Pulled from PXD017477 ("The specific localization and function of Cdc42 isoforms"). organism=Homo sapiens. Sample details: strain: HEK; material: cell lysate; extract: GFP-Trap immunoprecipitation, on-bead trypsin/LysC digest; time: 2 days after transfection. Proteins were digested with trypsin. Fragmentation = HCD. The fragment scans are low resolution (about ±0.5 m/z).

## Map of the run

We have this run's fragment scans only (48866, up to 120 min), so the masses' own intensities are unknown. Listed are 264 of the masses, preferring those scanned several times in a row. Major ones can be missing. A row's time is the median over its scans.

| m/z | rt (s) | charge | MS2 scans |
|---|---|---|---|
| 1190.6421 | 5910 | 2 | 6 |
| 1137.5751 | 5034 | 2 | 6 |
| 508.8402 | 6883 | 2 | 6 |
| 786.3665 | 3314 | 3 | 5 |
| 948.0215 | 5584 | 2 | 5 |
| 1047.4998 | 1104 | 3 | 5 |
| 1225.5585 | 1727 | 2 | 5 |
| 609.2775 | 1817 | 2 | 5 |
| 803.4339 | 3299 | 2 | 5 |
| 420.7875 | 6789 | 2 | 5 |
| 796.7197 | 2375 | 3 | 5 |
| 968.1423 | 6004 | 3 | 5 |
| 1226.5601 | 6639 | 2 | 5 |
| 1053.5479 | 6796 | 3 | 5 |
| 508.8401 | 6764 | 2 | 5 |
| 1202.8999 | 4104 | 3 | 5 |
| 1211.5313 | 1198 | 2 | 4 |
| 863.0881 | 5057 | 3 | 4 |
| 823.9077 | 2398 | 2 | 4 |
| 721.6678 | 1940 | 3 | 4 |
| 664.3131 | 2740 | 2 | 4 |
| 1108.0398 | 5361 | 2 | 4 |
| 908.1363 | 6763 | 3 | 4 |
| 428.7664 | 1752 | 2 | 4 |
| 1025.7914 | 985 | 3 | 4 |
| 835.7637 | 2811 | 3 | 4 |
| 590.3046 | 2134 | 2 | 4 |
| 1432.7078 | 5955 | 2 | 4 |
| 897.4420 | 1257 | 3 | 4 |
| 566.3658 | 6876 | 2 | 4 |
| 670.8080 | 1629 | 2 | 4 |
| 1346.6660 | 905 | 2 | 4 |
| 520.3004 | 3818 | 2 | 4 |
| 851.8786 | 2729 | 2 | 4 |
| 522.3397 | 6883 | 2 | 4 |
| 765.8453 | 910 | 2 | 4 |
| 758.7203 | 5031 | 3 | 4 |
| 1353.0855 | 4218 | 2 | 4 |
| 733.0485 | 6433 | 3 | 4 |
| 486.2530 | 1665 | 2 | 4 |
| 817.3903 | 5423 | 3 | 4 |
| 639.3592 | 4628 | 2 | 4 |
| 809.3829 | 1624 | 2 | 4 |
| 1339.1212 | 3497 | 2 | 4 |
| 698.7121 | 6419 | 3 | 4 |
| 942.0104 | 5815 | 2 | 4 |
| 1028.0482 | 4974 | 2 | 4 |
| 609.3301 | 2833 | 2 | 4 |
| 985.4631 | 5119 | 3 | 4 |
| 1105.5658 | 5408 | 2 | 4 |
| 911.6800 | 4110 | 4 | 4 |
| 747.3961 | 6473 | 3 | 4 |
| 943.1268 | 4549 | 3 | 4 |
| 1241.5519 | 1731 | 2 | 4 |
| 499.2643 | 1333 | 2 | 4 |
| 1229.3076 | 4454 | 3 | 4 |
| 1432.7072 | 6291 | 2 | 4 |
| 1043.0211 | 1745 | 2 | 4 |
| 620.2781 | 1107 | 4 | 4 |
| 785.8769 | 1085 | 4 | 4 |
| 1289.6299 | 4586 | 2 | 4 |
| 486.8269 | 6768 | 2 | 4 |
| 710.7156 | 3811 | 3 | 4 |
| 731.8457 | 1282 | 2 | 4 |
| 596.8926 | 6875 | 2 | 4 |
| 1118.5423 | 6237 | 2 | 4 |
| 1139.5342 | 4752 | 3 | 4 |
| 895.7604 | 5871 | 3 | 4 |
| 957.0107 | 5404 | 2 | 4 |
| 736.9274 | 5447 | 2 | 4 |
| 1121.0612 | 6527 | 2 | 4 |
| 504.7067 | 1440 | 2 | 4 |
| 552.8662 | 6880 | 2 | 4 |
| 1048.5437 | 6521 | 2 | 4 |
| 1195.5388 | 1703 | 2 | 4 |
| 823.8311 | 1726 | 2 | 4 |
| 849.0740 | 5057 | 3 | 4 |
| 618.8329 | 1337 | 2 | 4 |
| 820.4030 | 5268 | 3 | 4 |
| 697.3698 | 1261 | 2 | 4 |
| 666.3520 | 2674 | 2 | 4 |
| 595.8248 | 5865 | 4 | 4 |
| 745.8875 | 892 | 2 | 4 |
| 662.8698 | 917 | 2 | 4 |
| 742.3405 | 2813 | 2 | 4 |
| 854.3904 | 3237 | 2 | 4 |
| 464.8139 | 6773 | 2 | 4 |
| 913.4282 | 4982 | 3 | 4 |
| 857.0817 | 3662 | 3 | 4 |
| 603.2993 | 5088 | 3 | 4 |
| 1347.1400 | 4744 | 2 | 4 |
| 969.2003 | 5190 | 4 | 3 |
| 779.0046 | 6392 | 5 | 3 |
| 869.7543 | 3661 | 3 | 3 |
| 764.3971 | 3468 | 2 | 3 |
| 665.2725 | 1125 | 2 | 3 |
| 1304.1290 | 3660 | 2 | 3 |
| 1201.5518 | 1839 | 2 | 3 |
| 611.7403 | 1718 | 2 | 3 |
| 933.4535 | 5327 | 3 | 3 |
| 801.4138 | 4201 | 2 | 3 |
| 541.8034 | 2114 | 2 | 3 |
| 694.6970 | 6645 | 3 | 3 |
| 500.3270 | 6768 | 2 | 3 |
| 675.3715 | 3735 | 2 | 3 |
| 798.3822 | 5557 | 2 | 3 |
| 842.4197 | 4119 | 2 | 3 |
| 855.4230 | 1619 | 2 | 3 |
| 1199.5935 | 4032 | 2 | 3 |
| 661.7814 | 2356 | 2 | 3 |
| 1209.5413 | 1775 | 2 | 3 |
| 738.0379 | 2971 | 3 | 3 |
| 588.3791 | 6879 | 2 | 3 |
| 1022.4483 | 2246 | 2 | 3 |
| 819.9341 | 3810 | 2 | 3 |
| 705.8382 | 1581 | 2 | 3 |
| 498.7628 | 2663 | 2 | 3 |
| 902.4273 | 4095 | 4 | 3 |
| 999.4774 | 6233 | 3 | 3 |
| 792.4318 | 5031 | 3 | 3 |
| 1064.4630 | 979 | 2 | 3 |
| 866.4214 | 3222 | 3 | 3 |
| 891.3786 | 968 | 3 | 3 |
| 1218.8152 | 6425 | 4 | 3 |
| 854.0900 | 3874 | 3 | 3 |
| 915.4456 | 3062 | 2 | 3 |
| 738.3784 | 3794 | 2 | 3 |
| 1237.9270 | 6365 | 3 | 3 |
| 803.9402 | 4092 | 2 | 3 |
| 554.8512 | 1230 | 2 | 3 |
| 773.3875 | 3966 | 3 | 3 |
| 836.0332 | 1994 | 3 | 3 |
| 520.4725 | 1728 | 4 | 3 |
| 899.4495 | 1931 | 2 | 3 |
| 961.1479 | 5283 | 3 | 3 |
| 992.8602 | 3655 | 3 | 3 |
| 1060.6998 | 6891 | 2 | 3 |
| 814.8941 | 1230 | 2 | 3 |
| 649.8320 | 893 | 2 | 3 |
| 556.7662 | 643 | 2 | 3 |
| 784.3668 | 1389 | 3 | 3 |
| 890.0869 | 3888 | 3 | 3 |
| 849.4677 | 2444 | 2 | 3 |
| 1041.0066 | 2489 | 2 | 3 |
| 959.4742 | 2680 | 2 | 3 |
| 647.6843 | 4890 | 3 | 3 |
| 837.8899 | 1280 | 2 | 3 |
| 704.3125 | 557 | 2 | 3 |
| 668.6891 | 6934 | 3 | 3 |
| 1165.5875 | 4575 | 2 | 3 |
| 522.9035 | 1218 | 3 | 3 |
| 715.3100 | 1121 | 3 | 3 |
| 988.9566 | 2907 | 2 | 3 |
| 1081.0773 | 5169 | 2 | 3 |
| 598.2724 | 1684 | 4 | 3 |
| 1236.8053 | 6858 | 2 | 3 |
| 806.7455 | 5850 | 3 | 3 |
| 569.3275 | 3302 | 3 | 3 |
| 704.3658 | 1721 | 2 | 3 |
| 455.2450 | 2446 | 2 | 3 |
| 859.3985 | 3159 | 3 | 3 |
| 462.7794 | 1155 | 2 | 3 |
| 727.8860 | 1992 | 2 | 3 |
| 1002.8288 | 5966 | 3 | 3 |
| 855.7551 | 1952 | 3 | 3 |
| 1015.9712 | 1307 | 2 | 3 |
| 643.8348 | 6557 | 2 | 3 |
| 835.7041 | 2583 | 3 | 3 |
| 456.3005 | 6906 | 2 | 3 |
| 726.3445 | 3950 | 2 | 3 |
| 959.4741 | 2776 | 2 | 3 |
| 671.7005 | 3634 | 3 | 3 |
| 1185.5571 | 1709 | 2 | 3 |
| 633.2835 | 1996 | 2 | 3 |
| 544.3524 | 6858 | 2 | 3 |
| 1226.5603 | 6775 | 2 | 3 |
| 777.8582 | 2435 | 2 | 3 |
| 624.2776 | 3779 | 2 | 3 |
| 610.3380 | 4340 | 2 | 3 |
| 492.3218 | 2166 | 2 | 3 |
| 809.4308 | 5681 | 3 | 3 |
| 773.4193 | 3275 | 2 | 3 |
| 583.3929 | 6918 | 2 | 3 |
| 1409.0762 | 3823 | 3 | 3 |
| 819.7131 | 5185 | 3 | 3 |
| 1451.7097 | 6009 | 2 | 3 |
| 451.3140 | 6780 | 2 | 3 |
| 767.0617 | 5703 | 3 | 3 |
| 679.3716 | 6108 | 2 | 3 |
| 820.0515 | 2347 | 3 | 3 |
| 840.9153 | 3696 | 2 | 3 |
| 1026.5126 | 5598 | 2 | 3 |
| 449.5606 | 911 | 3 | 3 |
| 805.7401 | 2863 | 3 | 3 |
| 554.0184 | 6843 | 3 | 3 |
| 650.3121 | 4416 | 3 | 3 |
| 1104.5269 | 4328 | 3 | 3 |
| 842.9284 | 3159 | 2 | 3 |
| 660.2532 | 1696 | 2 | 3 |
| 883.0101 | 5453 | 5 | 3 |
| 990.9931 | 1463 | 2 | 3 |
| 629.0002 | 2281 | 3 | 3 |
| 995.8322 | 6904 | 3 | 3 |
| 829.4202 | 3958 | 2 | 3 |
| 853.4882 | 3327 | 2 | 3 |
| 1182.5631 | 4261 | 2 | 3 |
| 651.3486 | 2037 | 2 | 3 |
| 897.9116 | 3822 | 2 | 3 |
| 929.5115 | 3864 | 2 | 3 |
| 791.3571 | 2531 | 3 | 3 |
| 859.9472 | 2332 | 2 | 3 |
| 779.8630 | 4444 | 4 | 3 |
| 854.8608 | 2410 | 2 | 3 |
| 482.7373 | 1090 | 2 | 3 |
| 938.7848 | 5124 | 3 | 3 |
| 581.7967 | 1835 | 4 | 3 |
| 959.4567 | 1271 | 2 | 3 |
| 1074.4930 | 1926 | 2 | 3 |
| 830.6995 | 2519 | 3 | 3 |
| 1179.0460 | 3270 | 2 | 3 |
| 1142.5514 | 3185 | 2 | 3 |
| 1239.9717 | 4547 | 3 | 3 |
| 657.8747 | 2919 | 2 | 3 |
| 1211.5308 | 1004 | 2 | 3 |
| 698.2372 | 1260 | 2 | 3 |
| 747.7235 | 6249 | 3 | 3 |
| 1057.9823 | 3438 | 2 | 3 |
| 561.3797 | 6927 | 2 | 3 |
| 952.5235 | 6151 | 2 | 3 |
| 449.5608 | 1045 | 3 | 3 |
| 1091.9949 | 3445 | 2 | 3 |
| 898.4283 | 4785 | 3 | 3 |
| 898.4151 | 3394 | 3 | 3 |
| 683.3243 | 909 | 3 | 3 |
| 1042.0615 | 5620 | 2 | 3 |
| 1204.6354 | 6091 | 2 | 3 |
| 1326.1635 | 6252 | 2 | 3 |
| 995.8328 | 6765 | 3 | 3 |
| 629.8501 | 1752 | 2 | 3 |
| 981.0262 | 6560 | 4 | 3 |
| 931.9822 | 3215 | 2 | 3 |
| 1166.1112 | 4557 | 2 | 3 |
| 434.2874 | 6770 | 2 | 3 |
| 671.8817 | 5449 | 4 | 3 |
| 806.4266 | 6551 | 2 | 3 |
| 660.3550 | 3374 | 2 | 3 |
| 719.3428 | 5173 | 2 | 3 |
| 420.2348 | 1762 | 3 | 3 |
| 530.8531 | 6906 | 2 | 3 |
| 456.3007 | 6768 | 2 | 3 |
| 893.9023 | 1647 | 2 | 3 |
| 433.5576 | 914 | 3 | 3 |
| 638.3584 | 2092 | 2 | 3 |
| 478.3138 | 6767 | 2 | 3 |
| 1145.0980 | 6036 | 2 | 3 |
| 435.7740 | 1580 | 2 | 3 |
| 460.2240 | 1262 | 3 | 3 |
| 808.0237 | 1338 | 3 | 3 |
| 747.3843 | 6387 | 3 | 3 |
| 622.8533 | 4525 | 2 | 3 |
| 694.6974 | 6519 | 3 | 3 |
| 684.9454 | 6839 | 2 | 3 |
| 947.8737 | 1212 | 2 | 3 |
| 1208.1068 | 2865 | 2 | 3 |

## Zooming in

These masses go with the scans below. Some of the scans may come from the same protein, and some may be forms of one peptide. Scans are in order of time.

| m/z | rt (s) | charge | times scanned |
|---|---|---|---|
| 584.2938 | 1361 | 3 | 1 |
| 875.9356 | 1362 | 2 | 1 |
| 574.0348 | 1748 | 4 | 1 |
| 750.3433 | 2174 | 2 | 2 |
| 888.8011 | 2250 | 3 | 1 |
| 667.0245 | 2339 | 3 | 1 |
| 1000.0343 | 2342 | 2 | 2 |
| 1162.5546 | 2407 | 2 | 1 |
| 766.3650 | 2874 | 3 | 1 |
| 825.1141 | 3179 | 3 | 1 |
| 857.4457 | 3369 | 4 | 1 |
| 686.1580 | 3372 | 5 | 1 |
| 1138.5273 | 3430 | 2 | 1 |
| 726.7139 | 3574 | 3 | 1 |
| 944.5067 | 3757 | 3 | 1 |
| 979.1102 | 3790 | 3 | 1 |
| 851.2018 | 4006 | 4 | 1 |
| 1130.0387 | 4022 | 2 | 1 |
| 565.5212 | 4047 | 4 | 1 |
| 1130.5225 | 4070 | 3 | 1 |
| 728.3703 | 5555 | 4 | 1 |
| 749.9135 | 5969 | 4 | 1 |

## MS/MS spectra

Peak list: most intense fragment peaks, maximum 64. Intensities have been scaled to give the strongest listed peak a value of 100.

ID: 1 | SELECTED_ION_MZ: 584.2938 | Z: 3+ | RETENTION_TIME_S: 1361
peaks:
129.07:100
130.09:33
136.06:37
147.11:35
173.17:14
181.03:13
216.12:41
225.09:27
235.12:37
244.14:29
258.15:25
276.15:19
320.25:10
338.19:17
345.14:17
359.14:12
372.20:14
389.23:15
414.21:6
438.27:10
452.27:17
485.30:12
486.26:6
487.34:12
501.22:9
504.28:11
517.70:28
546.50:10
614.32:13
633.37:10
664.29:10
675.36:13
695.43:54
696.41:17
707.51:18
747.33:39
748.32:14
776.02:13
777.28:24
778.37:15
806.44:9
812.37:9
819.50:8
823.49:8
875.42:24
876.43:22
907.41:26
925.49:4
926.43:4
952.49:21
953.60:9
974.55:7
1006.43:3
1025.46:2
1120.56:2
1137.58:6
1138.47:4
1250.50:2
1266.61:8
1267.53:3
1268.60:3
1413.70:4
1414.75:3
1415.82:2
Interpretation: LSHFEYVKNEDLEK
Reliability: 0.99
From: Activated CDC42 kinase 1 (TNK2, Q07912)
Fragment matches:
129.07,y1-H2O
747.33,y6
136.06,immonium Y
147.11,y1
517.70,y12 3+
258.15,y2-H2O
875.42,y7
777.28,b6
276.15,y2
707.51,y11 2+
338.19,b3
389.23,y3
778.37,b6 13C
372.20,y3-NH3
173.17,a2
748.32,y6 13C
776.02,y12 2+
614.32,b5
485.30,b4
504.28,y4
320.25,b3-H2O
438.27,y7 2+
633.37,y5
1266.61,y10
819.50,y13 2+
974.55,y8
1137.58,y9
1138.47,y9 13C
1413.70,y11
1414.75,y11 13C
1267.53,y10 13C
1120.56,y9-NH3

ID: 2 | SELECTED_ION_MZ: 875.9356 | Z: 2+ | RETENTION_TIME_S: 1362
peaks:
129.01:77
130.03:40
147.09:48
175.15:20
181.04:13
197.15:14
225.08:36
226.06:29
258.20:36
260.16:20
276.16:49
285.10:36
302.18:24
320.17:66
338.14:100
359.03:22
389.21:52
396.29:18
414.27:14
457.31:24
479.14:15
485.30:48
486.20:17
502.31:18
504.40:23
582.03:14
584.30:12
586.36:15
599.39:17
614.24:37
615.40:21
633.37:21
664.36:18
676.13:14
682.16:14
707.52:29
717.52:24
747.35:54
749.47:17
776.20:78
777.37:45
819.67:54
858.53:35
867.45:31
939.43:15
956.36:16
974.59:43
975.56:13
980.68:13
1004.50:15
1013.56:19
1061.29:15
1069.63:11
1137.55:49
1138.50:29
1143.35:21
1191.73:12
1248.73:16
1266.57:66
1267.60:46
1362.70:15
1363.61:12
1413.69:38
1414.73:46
Same neutral mass as scan 1, in a different charge state and at about the same time. The peaks in common include that scan's y6, y8, y9, y10, y11, y11 2+, y12 2+ and y13 2+.
Interpretation: LSHFEYVKNEDLEK
Reliability: 0.99
From: Activated CDC42 kinase 1 (TNK2, Q07912)
Fragment matches:
338.14,b3
776.20,y12 2+
129.01,y1-H2O
1266.57,y10
320.17,b3-H2O
747.35,y6
819.67,y13 2+
389.21,y3
1137.55,y9
276.16,y2
147.09,y1
485.30,b4
1267.60,y10 13C
974.59,y8
1413.69,y11
614.24,b5
1138.50,y9 13C
707.52,y11 2+
457.31,a4
504.40,y4
633.37,y5
1004.50,b8
1362.70,b11
586.36,a5
975.56,y8 13C
1363.61,b11 13C

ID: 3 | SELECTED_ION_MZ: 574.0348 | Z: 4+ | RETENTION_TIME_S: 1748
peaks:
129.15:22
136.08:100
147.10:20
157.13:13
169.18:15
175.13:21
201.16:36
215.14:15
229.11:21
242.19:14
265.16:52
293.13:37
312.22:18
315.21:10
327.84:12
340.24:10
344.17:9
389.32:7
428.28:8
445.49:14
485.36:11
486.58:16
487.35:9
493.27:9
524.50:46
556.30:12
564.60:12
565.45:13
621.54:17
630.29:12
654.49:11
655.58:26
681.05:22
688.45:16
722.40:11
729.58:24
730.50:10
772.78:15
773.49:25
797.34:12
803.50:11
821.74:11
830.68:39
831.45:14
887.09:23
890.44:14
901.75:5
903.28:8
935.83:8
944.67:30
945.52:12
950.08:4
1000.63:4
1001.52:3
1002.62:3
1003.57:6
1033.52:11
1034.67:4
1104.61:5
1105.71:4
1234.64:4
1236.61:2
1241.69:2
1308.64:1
Interpretation: YEIDLDTSDHAHLEHITRK
Reliability: 0.99
From: ATP-dependent 6-phosphofructokinase, muscle type (PFKM, P08237)
Fragment matches:
136.08,immonium Y
265.16,a2
830.68,y14 2+
293.13,b2
944.67,y16 2+
887.09,y15 2+
129.15,y1-H2O
147.10,y1
621.54,y10 2+
772.78,y13 2+
327.84,y5 2+
654.49,y5
722.40,y12 2+
1033.52,y8
493.27,a4
1104.61,y9
1105.71,y9 13C
1034.67,y8 13C
1241.69,y10

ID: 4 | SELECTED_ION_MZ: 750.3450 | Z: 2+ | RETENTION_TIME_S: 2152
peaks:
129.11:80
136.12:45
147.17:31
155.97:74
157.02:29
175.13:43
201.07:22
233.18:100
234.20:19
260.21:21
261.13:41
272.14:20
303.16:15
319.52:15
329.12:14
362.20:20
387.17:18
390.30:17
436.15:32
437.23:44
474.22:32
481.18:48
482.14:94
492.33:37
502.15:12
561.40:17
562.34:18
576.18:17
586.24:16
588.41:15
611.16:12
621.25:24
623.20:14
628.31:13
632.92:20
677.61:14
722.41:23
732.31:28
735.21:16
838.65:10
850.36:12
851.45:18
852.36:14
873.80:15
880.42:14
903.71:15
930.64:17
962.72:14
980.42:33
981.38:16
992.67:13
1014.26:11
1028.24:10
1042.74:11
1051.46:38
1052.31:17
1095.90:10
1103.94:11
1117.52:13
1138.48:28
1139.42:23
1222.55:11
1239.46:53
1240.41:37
Interpretation: LFTSAEETFSHCK
Reliability: 0.90
From: Protein arginine N-methyltransferase 3 (PRMT3, O60678)
Fragment matches:
233.18,a2
129.11,y1-H2O
1239.46,y11
261.13,b2
1051.46,y9
492.33,a5
1240.41,y11 13C
980.42,y8
474.22,y4
147.17,y1
1138.48,y10
621.25,y5
722.41,y6
1139.42,y10 13C
362.20,b3
851.45,y7
387.17,y3
1052.31,y9 13C
981.38,y8 13C
1222.55,y11-NH3 or a11

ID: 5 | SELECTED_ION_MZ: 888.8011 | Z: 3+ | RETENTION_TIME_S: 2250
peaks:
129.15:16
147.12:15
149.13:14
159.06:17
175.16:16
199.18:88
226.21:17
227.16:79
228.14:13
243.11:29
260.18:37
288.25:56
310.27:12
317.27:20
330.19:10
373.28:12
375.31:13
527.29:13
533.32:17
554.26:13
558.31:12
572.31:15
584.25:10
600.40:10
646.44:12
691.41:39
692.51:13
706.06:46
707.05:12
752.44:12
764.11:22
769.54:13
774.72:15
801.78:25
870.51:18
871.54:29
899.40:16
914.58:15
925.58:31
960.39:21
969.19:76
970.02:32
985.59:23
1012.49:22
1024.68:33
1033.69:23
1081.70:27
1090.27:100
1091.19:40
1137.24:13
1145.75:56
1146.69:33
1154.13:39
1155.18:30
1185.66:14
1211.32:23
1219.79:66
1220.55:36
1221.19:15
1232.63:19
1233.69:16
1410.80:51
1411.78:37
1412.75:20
Interpretation: LLMQNQSSTNHPGASIALSRPSLNK
Reliability: 0.99
From: SOSS complex subunit C (INIP, Q9NRY2)
Fragment matches:
1090.27,y21 2+
199.18,a2
227.16,b2
969.19,y19 2+
1219.79,y23 2+
1410.80,y14
706.06,y14 2+
1154.13,y22 2+
1411.78,y14 13C
925.58,y18 2+
243.11,y2-H2O
985.59,y9
129.15,y1-H2O
572.31,a5
147.12,y1
774.72,y15 2+
914.58,y8
1185.66,y11
1137.24,b22-H2O 2+
646.44,y19 3+
558.31,y5
600.40,b5
330.19,a3

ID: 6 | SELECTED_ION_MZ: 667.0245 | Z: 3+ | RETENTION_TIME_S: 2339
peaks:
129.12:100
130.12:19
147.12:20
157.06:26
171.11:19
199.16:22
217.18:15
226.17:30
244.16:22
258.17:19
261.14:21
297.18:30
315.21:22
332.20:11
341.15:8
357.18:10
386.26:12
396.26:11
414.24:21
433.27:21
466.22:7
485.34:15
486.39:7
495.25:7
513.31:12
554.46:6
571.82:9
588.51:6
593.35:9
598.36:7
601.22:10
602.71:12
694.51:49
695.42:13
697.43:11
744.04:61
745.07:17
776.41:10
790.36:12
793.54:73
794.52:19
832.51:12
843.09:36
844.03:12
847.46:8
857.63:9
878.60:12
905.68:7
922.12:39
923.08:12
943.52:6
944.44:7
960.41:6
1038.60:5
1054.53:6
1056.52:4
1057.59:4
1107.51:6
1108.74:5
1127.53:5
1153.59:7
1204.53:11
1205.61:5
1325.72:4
Interpretation: GVSAVVVGADRVVANGDTANK
Reliability: 0.99
From: Methylthioribose-1-phosphate isomerase (MRI1, Q9BV20)
Fragment matches:
129.12,a2 or y1-H2O
793.54,y16 2+
744.04,y15 2+
694.51,y14 2+
922.12,y19 2+
843.09,y17 2+
226.17,b3-H2O
297.18,b4-H2O
157.06,b2
244.16,b3
315.21,b4
261.14,y2
414.24,b5
433.27,y4
147.12,y1
485.34,a6
217.18,y4 2+
386.26,a5
790.36,y8
513.31,b6
878.60,y18 2+
396.26,b5-H2O
332.20,y3
1127.53,y11-NH3

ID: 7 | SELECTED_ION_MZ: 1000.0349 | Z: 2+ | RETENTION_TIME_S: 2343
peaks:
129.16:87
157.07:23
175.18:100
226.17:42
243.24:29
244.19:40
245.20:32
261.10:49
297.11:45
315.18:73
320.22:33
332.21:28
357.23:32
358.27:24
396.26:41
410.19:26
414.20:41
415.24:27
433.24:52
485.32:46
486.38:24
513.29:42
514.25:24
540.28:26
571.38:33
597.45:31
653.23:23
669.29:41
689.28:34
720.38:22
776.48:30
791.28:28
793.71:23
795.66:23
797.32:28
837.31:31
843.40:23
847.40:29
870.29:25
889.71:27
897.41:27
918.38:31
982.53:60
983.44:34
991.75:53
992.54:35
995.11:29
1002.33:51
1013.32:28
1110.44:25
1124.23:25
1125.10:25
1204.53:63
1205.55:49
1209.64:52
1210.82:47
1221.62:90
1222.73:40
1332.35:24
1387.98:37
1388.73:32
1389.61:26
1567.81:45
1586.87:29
The same neutral mass as scan 6, in a different charge state and at about the same time. Recurring here: scan 6's b4, b5, b6, y2, y3, y4, y16 2+ and y17 2+.
Interpretation: GVSAVVVGADRVVANGDTANK
Reliability: 0.99
From: Methylthioribose-1-phosphate isomerase (MRI1, Q9BV20)
Fragment matches:
129.16,a2 or y1-H2O
315.18,b4
1209.64,b13
433.24,y4
261.10,y2
1210.82,b13 13C
485.32,a6
297.11,b4-H2O
513.29,b6
226.17,b3-H2O
414.20,b5
669.29,b8
396.26,b5-H2O
244.19,b3
332.21,y3
157.07,b2
843.40,y17 2+
793.71,y16 2+

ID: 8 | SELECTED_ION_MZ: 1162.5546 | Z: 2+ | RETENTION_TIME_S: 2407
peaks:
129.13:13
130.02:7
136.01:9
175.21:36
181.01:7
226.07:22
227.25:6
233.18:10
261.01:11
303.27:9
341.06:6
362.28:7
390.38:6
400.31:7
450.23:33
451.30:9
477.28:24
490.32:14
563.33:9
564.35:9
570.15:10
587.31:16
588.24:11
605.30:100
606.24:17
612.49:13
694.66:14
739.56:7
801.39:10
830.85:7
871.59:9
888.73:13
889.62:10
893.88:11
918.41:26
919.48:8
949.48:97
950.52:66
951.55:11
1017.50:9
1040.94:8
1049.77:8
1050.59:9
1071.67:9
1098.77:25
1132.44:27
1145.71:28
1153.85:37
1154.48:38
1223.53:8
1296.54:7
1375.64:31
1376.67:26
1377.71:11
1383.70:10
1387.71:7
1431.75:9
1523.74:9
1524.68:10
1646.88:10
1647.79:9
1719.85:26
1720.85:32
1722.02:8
Interpretation: KPTYDPVSEDQDPLSSDFKR
Reliability: 0.99
From: Activated CDC42 kinase 1 (TNK2, Q07912)
Fragment matches:
605.30,b5
949.48,y8
950.52,y8 13C
1154.48,precursor-NH3 2+
1153.85,precursor-H2O 2+
175.21,y1
450.23,y3
1720.85,y15 13C
1375.64,b12
1132.44,b10
1719.85,y15
918.41,y16 2+
1376.67,b12 13C
1098.77,y19 2+
226.07,b2
606.24,b5 13C
587.31,b5-H2O
490.32,b4
801.39,b7
1524.68,y13 13C
1523.74,y13
451.30,y3 13C
136.01,immonium Y
1017.50,b9
303.27,y2
739.56,y6

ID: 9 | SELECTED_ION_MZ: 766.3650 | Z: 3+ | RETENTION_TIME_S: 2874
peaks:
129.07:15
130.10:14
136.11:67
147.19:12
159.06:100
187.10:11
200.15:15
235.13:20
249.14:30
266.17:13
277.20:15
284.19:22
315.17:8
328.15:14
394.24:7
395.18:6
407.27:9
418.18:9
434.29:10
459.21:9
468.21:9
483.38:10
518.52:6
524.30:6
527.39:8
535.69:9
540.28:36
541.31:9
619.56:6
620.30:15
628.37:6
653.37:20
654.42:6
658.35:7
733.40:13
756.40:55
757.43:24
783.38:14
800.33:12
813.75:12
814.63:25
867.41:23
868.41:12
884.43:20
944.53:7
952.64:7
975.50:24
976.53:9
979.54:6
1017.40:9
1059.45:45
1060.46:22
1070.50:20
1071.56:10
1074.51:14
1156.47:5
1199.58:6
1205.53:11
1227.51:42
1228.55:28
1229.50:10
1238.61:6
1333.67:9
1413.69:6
Interpretation: YLSDLHASGDPAWQCIGAQHK
Reliability: 0.90
From: Exocyst complex component 2 (EXOC2, Q96KP1)
Fragment matches:
159.06,immonium W
136.11,immonium Y
756.40,y7
1059.45,b10
1227.51,b12
540.28,y5
249.14,a2
1228.55,b12 13C
757.43,y7 13C
867.41,y8-NH3
284.19,y2
1060.46,b10 13C
653.37,y6
1070.50,y9
884.43,y8
129.07,y1-H2O
620.30,y11 2+
277.20,b2
266.17,y2-H2O
147.19,y1
800.33,b7
868.41,y8-NH3 13C
483.38,y4
1071.56,y9 13C
535.69,y9 2+
541.31,y5 13C
394.24,y3-H2O
944.53,b9
1238.61,y11
654.42,y6 13C
1413.69,b13
1199.58,a12
1156.47,b11

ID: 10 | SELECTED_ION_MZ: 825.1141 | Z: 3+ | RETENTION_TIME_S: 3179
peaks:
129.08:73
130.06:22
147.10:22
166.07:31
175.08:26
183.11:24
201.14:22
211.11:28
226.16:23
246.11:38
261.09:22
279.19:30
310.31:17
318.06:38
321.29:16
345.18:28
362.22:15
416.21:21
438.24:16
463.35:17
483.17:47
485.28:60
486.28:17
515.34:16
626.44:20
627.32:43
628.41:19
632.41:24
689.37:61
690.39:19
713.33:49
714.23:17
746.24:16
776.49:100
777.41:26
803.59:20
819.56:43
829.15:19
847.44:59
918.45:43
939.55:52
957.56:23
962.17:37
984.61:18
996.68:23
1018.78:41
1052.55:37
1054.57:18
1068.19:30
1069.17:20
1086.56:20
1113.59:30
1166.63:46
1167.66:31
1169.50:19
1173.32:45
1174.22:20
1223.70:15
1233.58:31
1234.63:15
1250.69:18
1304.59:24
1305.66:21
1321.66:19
Interpretation: KPLVLCGDLNVAHEEIDLRNPK
Reliability: 0.90
From: DNA repair nuclease/redox regulator APEX1 (APEX1, P27695)
Fragment matches:
129.08,y1-H2O
939.55,b9
1173.32,y21 2+
627.32,y5
1018.78,y18 2+
962.17,y17 2+
1068.19,y19 2+
1113.59,y9
226.16,b2
147.10,y1
628.41,y5 13C
1321.66,y11
1250.69,y10
984.61,y8
321.29,b3-H2O
438.24,b4
1223.70,b12

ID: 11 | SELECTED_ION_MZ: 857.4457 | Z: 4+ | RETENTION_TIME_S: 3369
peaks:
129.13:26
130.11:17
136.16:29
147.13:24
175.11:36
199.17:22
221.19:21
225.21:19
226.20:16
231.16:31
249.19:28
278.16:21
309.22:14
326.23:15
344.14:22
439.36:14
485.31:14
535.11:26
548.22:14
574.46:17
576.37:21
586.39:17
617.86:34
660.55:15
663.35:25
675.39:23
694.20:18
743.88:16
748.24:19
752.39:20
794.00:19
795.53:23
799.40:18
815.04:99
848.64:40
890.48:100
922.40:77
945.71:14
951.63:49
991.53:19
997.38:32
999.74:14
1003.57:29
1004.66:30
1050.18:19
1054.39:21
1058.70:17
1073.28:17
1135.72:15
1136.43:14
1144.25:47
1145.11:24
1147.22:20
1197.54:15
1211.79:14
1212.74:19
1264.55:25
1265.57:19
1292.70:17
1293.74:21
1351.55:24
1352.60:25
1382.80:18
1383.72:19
Interpretation: GNPGLHSPMLDLDNDTRPSVLGHLSQTASLKR
Reliability: 0.90
From: Exocyst complex component 2 (EXOC2, Q96KP1)
Fragment matches:
890.48,y8
922.40,y25 3+
951.63,y26 3+ or b27 3+
1144.25,b22 2+
175.11,y1
617.86,y17 3+
1003.57,y9
663.35,b7
675.39,y6
576.37,b6
1293.74,y12-NH3
1050.18,b20-H2O 2+
1212.74,b23 2+
694.20,y19 3+
1382.80,y25 2+
574.46,y5
1292.70,y12-H2O
326.23,b4
1197.54,y11
439.36,b5
485.31,y4-H2O

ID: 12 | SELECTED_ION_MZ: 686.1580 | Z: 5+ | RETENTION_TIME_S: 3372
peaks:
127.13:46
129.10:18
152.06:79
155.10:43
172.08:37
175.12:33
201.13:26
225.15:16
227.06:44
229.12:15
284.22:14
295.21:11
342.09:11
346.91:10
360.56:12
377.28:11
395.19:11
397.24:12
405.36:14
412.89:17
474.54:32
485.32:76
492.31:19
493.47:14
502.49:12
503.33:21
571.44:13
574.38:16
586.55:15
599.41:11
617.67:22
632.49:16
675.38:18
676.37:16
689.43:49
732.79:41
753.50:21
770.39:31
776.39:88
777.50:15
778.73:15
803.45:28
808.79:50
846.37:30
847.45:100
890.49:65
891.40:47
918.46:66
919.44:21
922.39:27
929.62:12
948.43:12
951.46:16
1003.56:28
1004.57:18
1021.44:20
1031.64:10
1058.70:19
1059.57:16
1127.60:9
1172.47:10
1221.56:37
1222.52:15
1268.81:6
Same neutral mass as scan 11, at another charge and at about the same time. Recurring here: scan 11's y1, y5, y6, y8, y9 and y25 3+.
Interpretation: GNPGLHSPMLDLDNDTRPSVLGHLSQTASLKR
Reliability: 0.99
From: Exocyst complex component 2 (EXOC2, Q96KP1)
Fragment matches:
152.06,y2 2+
485.32,y4-H2O
918.46,b26 3+
890.49,y8
808.79,b23 3+ or y22 3+
732.79,y20 3+
172.08,b2
175.12,y1
770.39,y21 3+
846.37,y23 3+ or b24 3+
1003.56,y9
803.45,y7
922.39,y25 3+
503.33,y4
675.38,y6
574.38,y5
599.41,y11 2+
1031.64,y19-H2O 2+
1268.81,y23 2+

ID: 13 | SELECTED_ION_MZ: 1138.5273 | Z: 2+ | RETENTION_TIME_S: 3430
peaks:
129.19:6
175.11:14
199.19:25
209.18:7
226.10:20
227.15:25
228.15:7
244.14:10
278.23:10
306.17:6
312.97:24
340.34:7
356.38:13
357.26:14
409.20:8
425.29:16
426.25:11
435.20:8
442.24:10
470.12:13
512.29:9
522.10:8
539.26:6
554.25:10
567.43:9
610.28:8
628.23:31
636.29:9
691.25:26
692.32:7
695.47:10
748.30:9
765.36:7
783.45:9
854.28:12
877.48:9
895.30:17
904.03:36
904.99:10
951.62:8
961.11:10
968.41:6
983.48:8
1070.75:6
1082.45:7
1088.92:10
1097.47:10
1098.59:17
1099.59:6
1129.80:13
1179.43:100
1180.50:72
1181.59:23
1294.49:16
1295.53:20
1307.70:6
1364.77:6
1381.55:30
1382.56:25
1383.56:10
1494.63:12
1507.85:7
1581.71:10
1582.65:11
Interpretation: ILENPQSLSDPNNYHEFCR
Reliability: 0.90
From: Exportin-7 (XPO7, Q9UIA9)
Fragment matches:
1179.43,y9
1180.50,y9 13C
904.03,y15 2+
1381.55,y11
691.25,y5
199.19,a2
227.15,b2
1382.56,y11 13C
425.29,y3
1294.49,y10
175.11,y1
356.38,b3
470.12,b4
1129.80,precursor-H2O 2+
854.28,y6
1494.63,y12
1582.65,y13 13C
1097.47,b10
278.23,y2
695.47,b6
554.25,y4
961.11,y16 2+
442.24,a4
1581.71,y13
567.43,b5
877.48,b8-H2O
748.30,y12 2+
692.32,y5 13C
1082.45,y8
209.18,b2-H2O
765.36,b7-NH3
539.26,a5
968.41,y7

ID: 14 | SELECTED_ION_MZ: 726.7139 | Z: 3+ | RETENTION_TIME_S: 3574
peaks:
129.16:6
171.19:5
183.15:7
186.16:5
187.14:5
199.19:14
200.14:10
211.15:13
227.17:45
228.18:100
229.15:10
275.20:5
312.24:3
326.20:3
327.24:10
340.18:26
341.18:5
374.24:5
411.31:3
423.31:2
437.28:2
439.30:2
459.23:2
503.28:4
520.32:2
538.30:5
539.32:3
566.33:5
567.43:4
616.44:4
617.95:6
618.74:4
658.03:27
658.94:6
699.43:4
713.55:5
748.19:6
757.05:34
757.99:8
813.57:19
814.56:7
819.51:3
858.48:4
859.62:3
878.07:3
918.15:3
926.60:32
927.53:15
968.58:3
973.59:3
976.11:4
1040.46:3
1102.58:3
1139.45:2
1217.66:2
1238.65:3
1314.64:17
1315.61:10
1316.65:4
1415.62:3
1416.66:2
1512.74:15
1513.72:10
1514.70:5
Interpretation: INVPELPTPDEDNKLEVQK
Reliability: 0.99
From: Centromere/kinetochore protein zw10 homolog (ZW10, O43264)
Fragment matches:
228.18,b2
757.05,y13 2+
926.60,y16 2+
658.03,y11 2+
813.57,y14 2+
1314.64,y11
1512.74,y13
211.15,b2-NH3
327.24,b3
1513.72,y13 13C
1315.61,y11 13C
374.24,y3
275.20,y2
976.11,y17 2+
503.28,y4
616.44,y5
858.48,y7
699.43,y12-H2O 2+
1102.58,y9
1415.62,y12
878.07,y15 2+
973.59,y8
1217.66,y10

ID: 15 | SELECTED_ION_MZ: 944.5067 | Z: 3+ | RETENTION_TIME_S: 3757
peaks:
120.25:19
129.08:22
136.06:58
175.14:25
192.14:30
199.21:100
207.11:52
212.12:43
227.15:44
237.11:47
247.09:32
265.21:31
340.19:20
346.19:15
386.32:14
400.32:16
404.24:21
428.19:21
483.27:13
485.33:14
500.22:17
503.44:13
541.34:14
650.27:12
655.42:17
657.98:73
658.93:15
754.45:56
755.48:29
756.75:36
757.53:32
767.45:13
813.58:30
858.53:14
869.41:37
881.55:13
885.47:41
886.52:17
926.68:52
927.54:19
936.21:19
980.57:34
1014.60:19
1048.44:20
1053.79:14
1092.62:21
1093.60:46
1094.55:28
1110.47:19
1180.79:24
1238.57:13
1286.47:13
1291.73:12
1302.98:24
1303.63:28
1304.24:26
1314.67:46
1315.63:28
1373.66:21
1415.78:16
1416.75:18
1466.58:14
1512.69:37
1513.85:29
Against scan 14, the neutral mass is about 653.38 Da heavier. Shared peaks include scan 14's y7, y11, y11 2+, y12, y13, y13 2+, y14 2+ and y16 2+. Shifted by that mass: that scan's b2 to 881.55 (b8 here), b3 to 980.57 (b9 here).
Interpretation: IIPDSKINVPELPTPDEDNKLEVQK
Reliability: 0.90
From: Centromere/kinetochore protein zw10 homolog (ZW10, O43264)
Fragment matches:
199.21,a2
657.98,y11 2+
926.68,y16 2+
1314.67,y11
227.15,b2
1512.69,y13
869.41,y23 3+
756.75,y13 2+
980.57,b9
813.58,y14 2+
1513.85,y13 13C
1303.63,y23 2+
1315.63,y11 13C
129.08,y1-H2O
1416.75,b13
1415.78,y12
485.33,y4-H2O
858.53,y7
881.55,b8
767.45,b7
503.44,y4

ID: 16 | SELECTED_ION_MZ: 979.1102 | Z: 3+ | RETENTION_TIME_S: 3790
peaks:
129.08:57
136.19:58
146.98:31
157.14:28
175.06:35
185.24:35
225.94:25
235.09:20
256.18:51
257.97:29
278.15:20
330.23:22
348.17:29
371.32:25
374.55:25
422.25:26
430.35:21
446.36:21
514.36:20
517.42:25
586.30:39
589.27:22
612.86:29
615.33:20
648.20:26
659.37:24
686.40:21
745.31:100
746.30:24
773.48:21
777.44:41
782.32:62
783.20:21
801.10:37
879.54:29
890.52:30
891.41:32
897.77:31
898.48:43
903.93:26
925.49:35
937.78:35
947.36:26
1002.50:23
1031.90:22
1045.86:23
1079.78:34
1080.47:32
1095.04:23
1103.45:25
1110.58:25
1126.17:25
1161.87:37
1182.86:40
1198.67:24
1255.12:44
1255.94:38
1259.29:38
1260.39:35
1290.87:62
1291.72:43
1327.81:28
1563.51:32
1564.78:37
Interpretation: (ac)-MNQTDKNQQEIPSYLNDEPPEGSMK
Reliability: 0.99
From: Transmembrane protein 263 (TMEM263, Q8WUH6)
Fragment matches:
745.31,y7
782.32,y14 2+
136.19,immonium Y
129.08,y1-H2O
1259.29,b10
1260.39,b10 13C
1563.51,y14
146.98,y1
348.17,y3-NH3
648.20,y6
422.25,y4
1103.45,y10
517.42,b4
746.30,y7 13C
1198.67,y11-H2O
1002.50,b8
1031.90,y18 2+ or b17 2+
773.48,y14-H2O 2+
615.33,b5-NH3
278.15,y2

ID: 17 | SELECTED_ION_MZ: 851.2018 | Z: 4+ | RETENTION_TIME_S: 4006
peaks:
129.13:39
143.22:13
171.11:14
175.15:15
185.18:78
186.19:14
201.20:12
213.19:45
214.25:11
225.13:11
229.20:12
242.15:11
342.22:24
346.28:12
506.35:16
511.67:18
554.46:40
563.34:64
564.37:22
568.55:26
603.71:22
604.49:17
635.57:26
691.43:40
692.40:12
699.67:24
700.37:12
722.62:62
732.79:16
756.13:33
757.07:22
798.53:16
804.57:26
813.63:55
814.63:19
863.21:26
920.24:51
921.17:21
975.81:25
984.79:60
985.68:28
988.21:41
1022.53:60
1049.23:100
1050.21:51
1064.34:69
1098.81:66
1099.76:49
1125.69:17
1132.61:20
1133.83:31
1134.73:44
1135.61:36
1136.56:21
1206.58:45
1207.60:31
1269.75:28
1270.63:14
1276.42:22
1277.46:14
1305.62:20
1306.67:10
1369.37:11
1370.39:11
Interpretation: VIEVSHWGNIAVEENVDLKHTGAVLKGPFSR
Reliability: 0.99
From: Dolichyl-diphosphooligosaccharide--protein glycosyltransferase subunit 1 (RPN1, P04843)
Fragment matches:
1049.23,y19 2+
185.18,a2
1064.34,y29 3+
1098.81,y20 2+
563.34,y5
1022.53,b9
984.79,y18 2+
813.63,y15 2+
920.24,y17 2+
213.19,b2
1206.58,b11
988.21,y27 3+
691.43,y6
756.13,y14 2+
1133.83,y21 2+
1207.60,b11 13C
1269.75,y12
568.55,b10 2+
804.57,y7
863.21,y16 2+
635.57,y12 2+
342.22,b3
699.67,y13 2+ or y19 3+
1276.42,y24 2+
564.37,y5 13C
1132.61,y11
1305.62,b12
732.79,y20 3+
506.35,y4
175.15,y1
1270.63,y12 13C
346.28,y6 2+
692.40,y6 13C
1369.37,y25 2+
1306.67,b12 13C

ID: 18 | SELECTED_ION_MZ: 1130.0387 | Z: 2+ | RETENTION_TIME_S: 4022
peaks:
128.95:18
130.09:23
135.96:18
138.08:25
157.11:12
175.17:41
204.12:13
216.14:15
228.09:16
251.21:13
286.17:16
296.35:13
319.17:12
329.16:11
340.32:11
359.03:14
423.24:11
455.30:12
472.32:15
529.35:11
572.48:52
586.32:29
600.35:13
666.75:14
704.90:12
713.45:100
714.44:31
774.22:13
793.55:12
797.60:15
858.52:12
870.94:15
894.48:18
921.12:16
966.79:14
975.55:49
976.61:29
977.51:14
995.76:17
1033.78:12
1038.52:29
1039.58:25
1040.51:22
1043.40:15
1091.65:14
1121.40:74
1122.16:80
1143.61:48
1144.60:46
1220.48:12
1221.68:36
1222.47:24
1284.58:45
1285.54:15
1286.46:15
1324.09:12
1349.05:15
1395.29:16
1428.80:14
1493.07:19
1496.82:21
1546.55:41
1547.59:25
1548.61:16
Interpretation: REHINLGCDMDFDIAGPSIR
Reliability: 0.90
From: Non-selective voltage-gated ion channel VDAC1 (VDAC1, P21796)
Fragment matches:
713.45,y7
1121.40,precursor-H2O 2+
975.55,y9
1284.58,b11
175.17,y1
1546.55,b13
1221.68,y11
714.44,y7 13C
1038.52,b9
976.61,y9 13C
1547.59,b13 13C
1496.82,y14
894.48,b16 2+
286.17,b2
472.32,y4
1285.54,b11 13C
600.35,y6
455.30,y4-NH3
157.11,y1-H2O
529.35,y5
423.24,b3

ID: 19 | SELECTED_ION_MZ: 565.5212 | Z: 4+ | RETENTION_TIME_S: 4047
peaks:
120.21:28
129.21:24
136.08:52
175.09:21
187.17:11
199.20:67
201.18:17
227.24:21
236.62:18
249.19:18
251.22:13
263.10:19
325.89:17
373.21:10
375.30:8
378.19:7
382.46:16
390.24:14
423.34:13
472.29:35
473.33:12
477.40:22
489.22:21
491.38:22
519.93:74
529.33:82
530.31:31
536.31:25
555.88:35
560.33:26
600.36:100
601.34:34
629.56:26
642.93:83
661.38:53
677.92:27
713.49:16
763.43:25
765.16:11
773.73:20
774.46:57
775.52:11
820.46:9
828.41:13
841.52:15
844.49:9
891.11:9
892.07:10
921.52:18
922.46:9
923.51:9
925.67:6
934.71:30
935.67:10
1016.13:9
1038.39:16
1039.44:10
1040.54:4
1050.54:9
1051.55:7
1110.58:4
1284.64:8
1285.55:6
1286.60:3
The same neutral mass as scan 18, at another charge and at about the same time. Recurring here: that scan's b9, b11, y1, y4, y5, y6 and y7.
Interpretation: REHINLGCDMDFDIAGPSIR
Reliability: 0.90
From: Non-selective voltage-gated ion channel VDAC1 (VDAC1, P21796)
Fragment matches:
600.36,y6
642.93,b11 2+
529.33,y5
519.93,b9 2+
472.29,y4
601.34,y6 13C
530.31,y5 13C
120.21,immonium F
763.43,b6
536.31,b4
129.21,a1
175.09,y1
773.73,b13 2+
236.62,y4 2+
325.89,b5 2+
382.46,b6 2+
713.49,y7
1038.39,b9
828.41,y8
473.33,y4 13C
1039.44,b9 13C
923.51,b8
820.46,b7
375.30,y3
1284.64,b11
1285.55,b11 13C

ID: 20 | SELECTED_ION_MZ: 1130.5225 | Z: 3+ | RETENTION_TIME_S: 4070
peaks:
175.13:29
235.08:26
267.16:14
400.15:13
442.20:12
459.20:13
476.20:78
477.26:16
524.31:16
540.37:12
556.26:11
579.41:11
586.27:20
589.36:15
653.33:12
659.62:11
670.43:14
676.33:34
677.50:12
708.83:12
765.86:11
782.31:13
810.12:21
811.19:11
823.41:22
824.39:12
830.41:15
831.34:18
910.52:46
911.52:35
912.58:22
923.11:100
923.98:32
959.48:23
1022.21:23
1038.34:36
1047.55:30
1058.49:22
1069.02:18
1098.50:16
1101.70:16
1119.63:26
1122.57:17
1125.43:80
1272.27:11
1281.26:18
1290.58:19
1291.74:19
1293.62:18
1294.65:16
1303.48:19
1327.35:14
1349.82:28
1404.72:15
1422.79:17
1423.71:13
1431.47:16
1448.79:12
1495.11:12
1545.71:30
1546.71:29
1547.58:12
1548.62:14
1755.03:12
Interpretation: VSNTQYHEVMNLEPENTLDQHSFSLPTCR
Reliability: 0.90
From: Centromere/kinetochore protein zw10 homolog (ZW10, O43264)
Fragment matches:
923.11,y16 2+
476.20,y4
910.52,y8
1038.34,b27 3+
676.33,y6
1047.55,y9
1545.71,b13
175.13,y1
1546.71,b13 13C
959.48,b8
823.41,y7
1058.49,b9
810.12,y14 2+
1290.58,y11
1303.48,b11
1291.74,y11 13C
524.31,y9 2+
477.26,y4 13C
830.41,b7
589.36,y5
459.20,y4-NH3
1448.79,b25-H2O 2+
677.50,y6 13C
1495.11,y25 2+
540.37,y14 3+
824.39,y7 13C
708.83,b12 2+

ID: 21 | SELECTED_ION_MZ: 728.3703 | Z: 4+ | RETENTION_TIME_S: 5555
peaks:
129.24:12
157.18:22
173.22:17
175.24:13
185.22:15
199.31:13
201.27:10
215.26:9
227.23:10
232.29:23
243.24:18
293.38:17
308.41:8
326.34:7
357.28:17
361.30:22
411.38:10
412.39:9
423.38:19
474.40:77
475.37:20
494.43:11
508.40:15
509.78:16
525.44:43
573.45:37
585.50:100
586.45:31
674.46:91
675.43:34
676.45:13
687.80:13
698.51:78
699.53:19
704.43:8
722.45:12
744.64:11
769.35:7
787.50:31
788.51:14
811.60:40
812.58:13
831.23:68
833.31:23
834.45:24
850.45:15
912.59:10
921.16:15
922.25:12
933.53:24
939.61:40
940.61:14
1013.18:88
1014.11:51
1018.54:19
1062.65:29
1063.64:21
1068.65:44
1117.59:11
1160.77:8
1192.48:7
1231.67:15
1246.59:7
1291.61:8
Interpretation: ALQDFEEPDKLHIQMNDVITVIEGR
Reliability: 0.99
From: Activated CDC42 kinase 1 (TNK2, Q07912)
Fragment matches:
674.46,y6
1013.18,b17 2+
474.40,y4
573.45,y5
675.43,y6 13C
787.50,y7
1062.65,b18 2+
933.53,y16 2+
232.29,y2
833.31,b14 2+
361.30,y3
475.37,y4 13C
185.22,b2
788.51,y7 13C
175.24,y1
744.64,y13 2+
912.59,b8-H2O
411.38,b4-NH3
215.26,y2-NH3
1160.77,b20-H2O 2+
704.43,b6
1246.59,y11
769.35,b13 2+

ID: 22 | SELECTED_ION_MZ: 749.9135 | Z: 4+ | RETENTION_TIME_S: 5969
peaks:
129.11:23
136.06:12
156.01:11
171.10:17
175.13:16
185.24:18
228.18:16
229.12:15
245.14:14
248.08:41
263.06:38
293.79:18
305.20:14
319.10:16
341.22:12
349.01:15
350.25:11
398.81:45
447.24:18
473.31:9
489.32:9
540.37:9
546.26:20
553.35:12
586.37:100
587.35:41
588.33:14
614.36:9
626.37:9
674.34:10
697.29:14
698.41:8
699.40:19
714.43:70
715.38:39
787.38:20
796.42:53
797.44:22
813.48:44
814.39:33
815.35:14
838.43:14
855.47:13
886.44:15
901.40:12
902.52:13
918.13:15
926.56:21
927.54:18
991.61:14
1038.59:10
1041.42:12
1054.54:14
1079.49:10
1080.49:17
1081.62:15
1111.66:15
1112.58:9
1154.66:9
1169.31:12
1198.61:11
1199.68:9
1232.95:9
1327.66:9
Interpretation: no reliable match

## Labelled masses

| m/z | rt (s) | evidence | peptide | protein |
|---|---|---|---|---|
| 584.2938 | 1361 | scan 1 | LSHFEYVKNEDLEK | TNK2 |
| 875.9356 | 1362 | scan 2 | LSHFEYVKNEDLEK | TNK2 |
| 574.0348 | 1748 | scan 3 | YEIDLDTSDHAHLEHITRK | PFKM |
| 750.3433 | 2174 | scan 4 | LFTSAEETFSHCK | PRMT3 |
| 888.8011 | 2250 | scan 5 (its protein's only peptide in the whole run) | LLMQNQSSTNHPGASIALSRPSLNK | INIP (rests on one peptide) |
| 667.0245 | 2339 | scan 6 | GVSAVVVGADRVVANGDTANK | MRI1 |
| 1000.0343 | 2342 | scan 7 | GVSAVVVGADRVVANGDTANK | MRI1 |
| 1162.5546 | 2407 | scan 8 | KPTYDPVSEDQDPLSSDFKR | TNK2 |
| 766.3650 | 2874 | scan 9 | YLSDLHASGDPAWQCIGAQHK | EXOC2 |
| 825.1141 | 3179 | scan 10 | KPLVLCGDLNVAHEEIDLRNPK | APEX1 |
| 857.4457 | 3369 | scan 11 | GNPGLHSPMLDLDNDTRPSVLGHLSQTASLKR | EXOC2 |
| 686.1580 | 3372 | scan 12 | GNPGLHSPMLDLDNDTRPSVLGHLSQTASLKR | EXOC2 |
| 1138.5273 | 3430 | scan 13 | ILENPQSLSDPNNYHEFCR | XPO7 |
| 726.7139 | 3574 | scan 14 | INVPELPTPDEDNKLEVQK | ZW10 |
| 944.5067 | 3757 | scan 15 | IIPDSKINVPELPTPDEDNKLEVQK | ZW10 |
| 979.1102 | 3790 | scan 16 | (ac)-MNQTDKNQQEIPSYLNDEPPEGSMK | TMEM263 |
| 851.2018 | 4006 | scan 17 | VIEVSHWGNIAVEENVDLKHTGAVLKGPFSR | RPN1 |
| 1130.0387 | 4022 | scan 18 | REHINLGCDMDFDIAGPSIR | VDAC1 |
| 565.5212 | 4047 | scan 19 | REHINLGCDMDFDIAGPSIR | VDAC1 |
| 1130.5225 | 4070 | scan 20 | VSNTQYHEVMNLEPENTLDQHSFSLPTCR | ZW10 |
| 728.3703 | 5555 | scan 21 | ALQDFEEPDKLHIQMNDVITVIEGR | TNK2 |
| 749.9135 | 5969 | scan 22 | unassigned | - |

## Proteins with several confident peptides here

- Scans 1, 2, 8 and 21: 3 peptides of Activated CDC42 kinase 1 (TNK2, Q07912). These scans cover residues 35-48, 395-419 and 515-534 of its 1038 residues.
- Scans 9, 11 and 12: 2 peptides of Exocyst complex component 2 (EXOC2, Q96KP1). These scans cover residues 359-379 and 398-429 of its 924 residues.
- Scans 14, 15 and 20: 3 peptides of Centromere/kinetochore protein zw10 homolog (ZW10, O43264). These scans cover residues 425-478 of its 779 residues.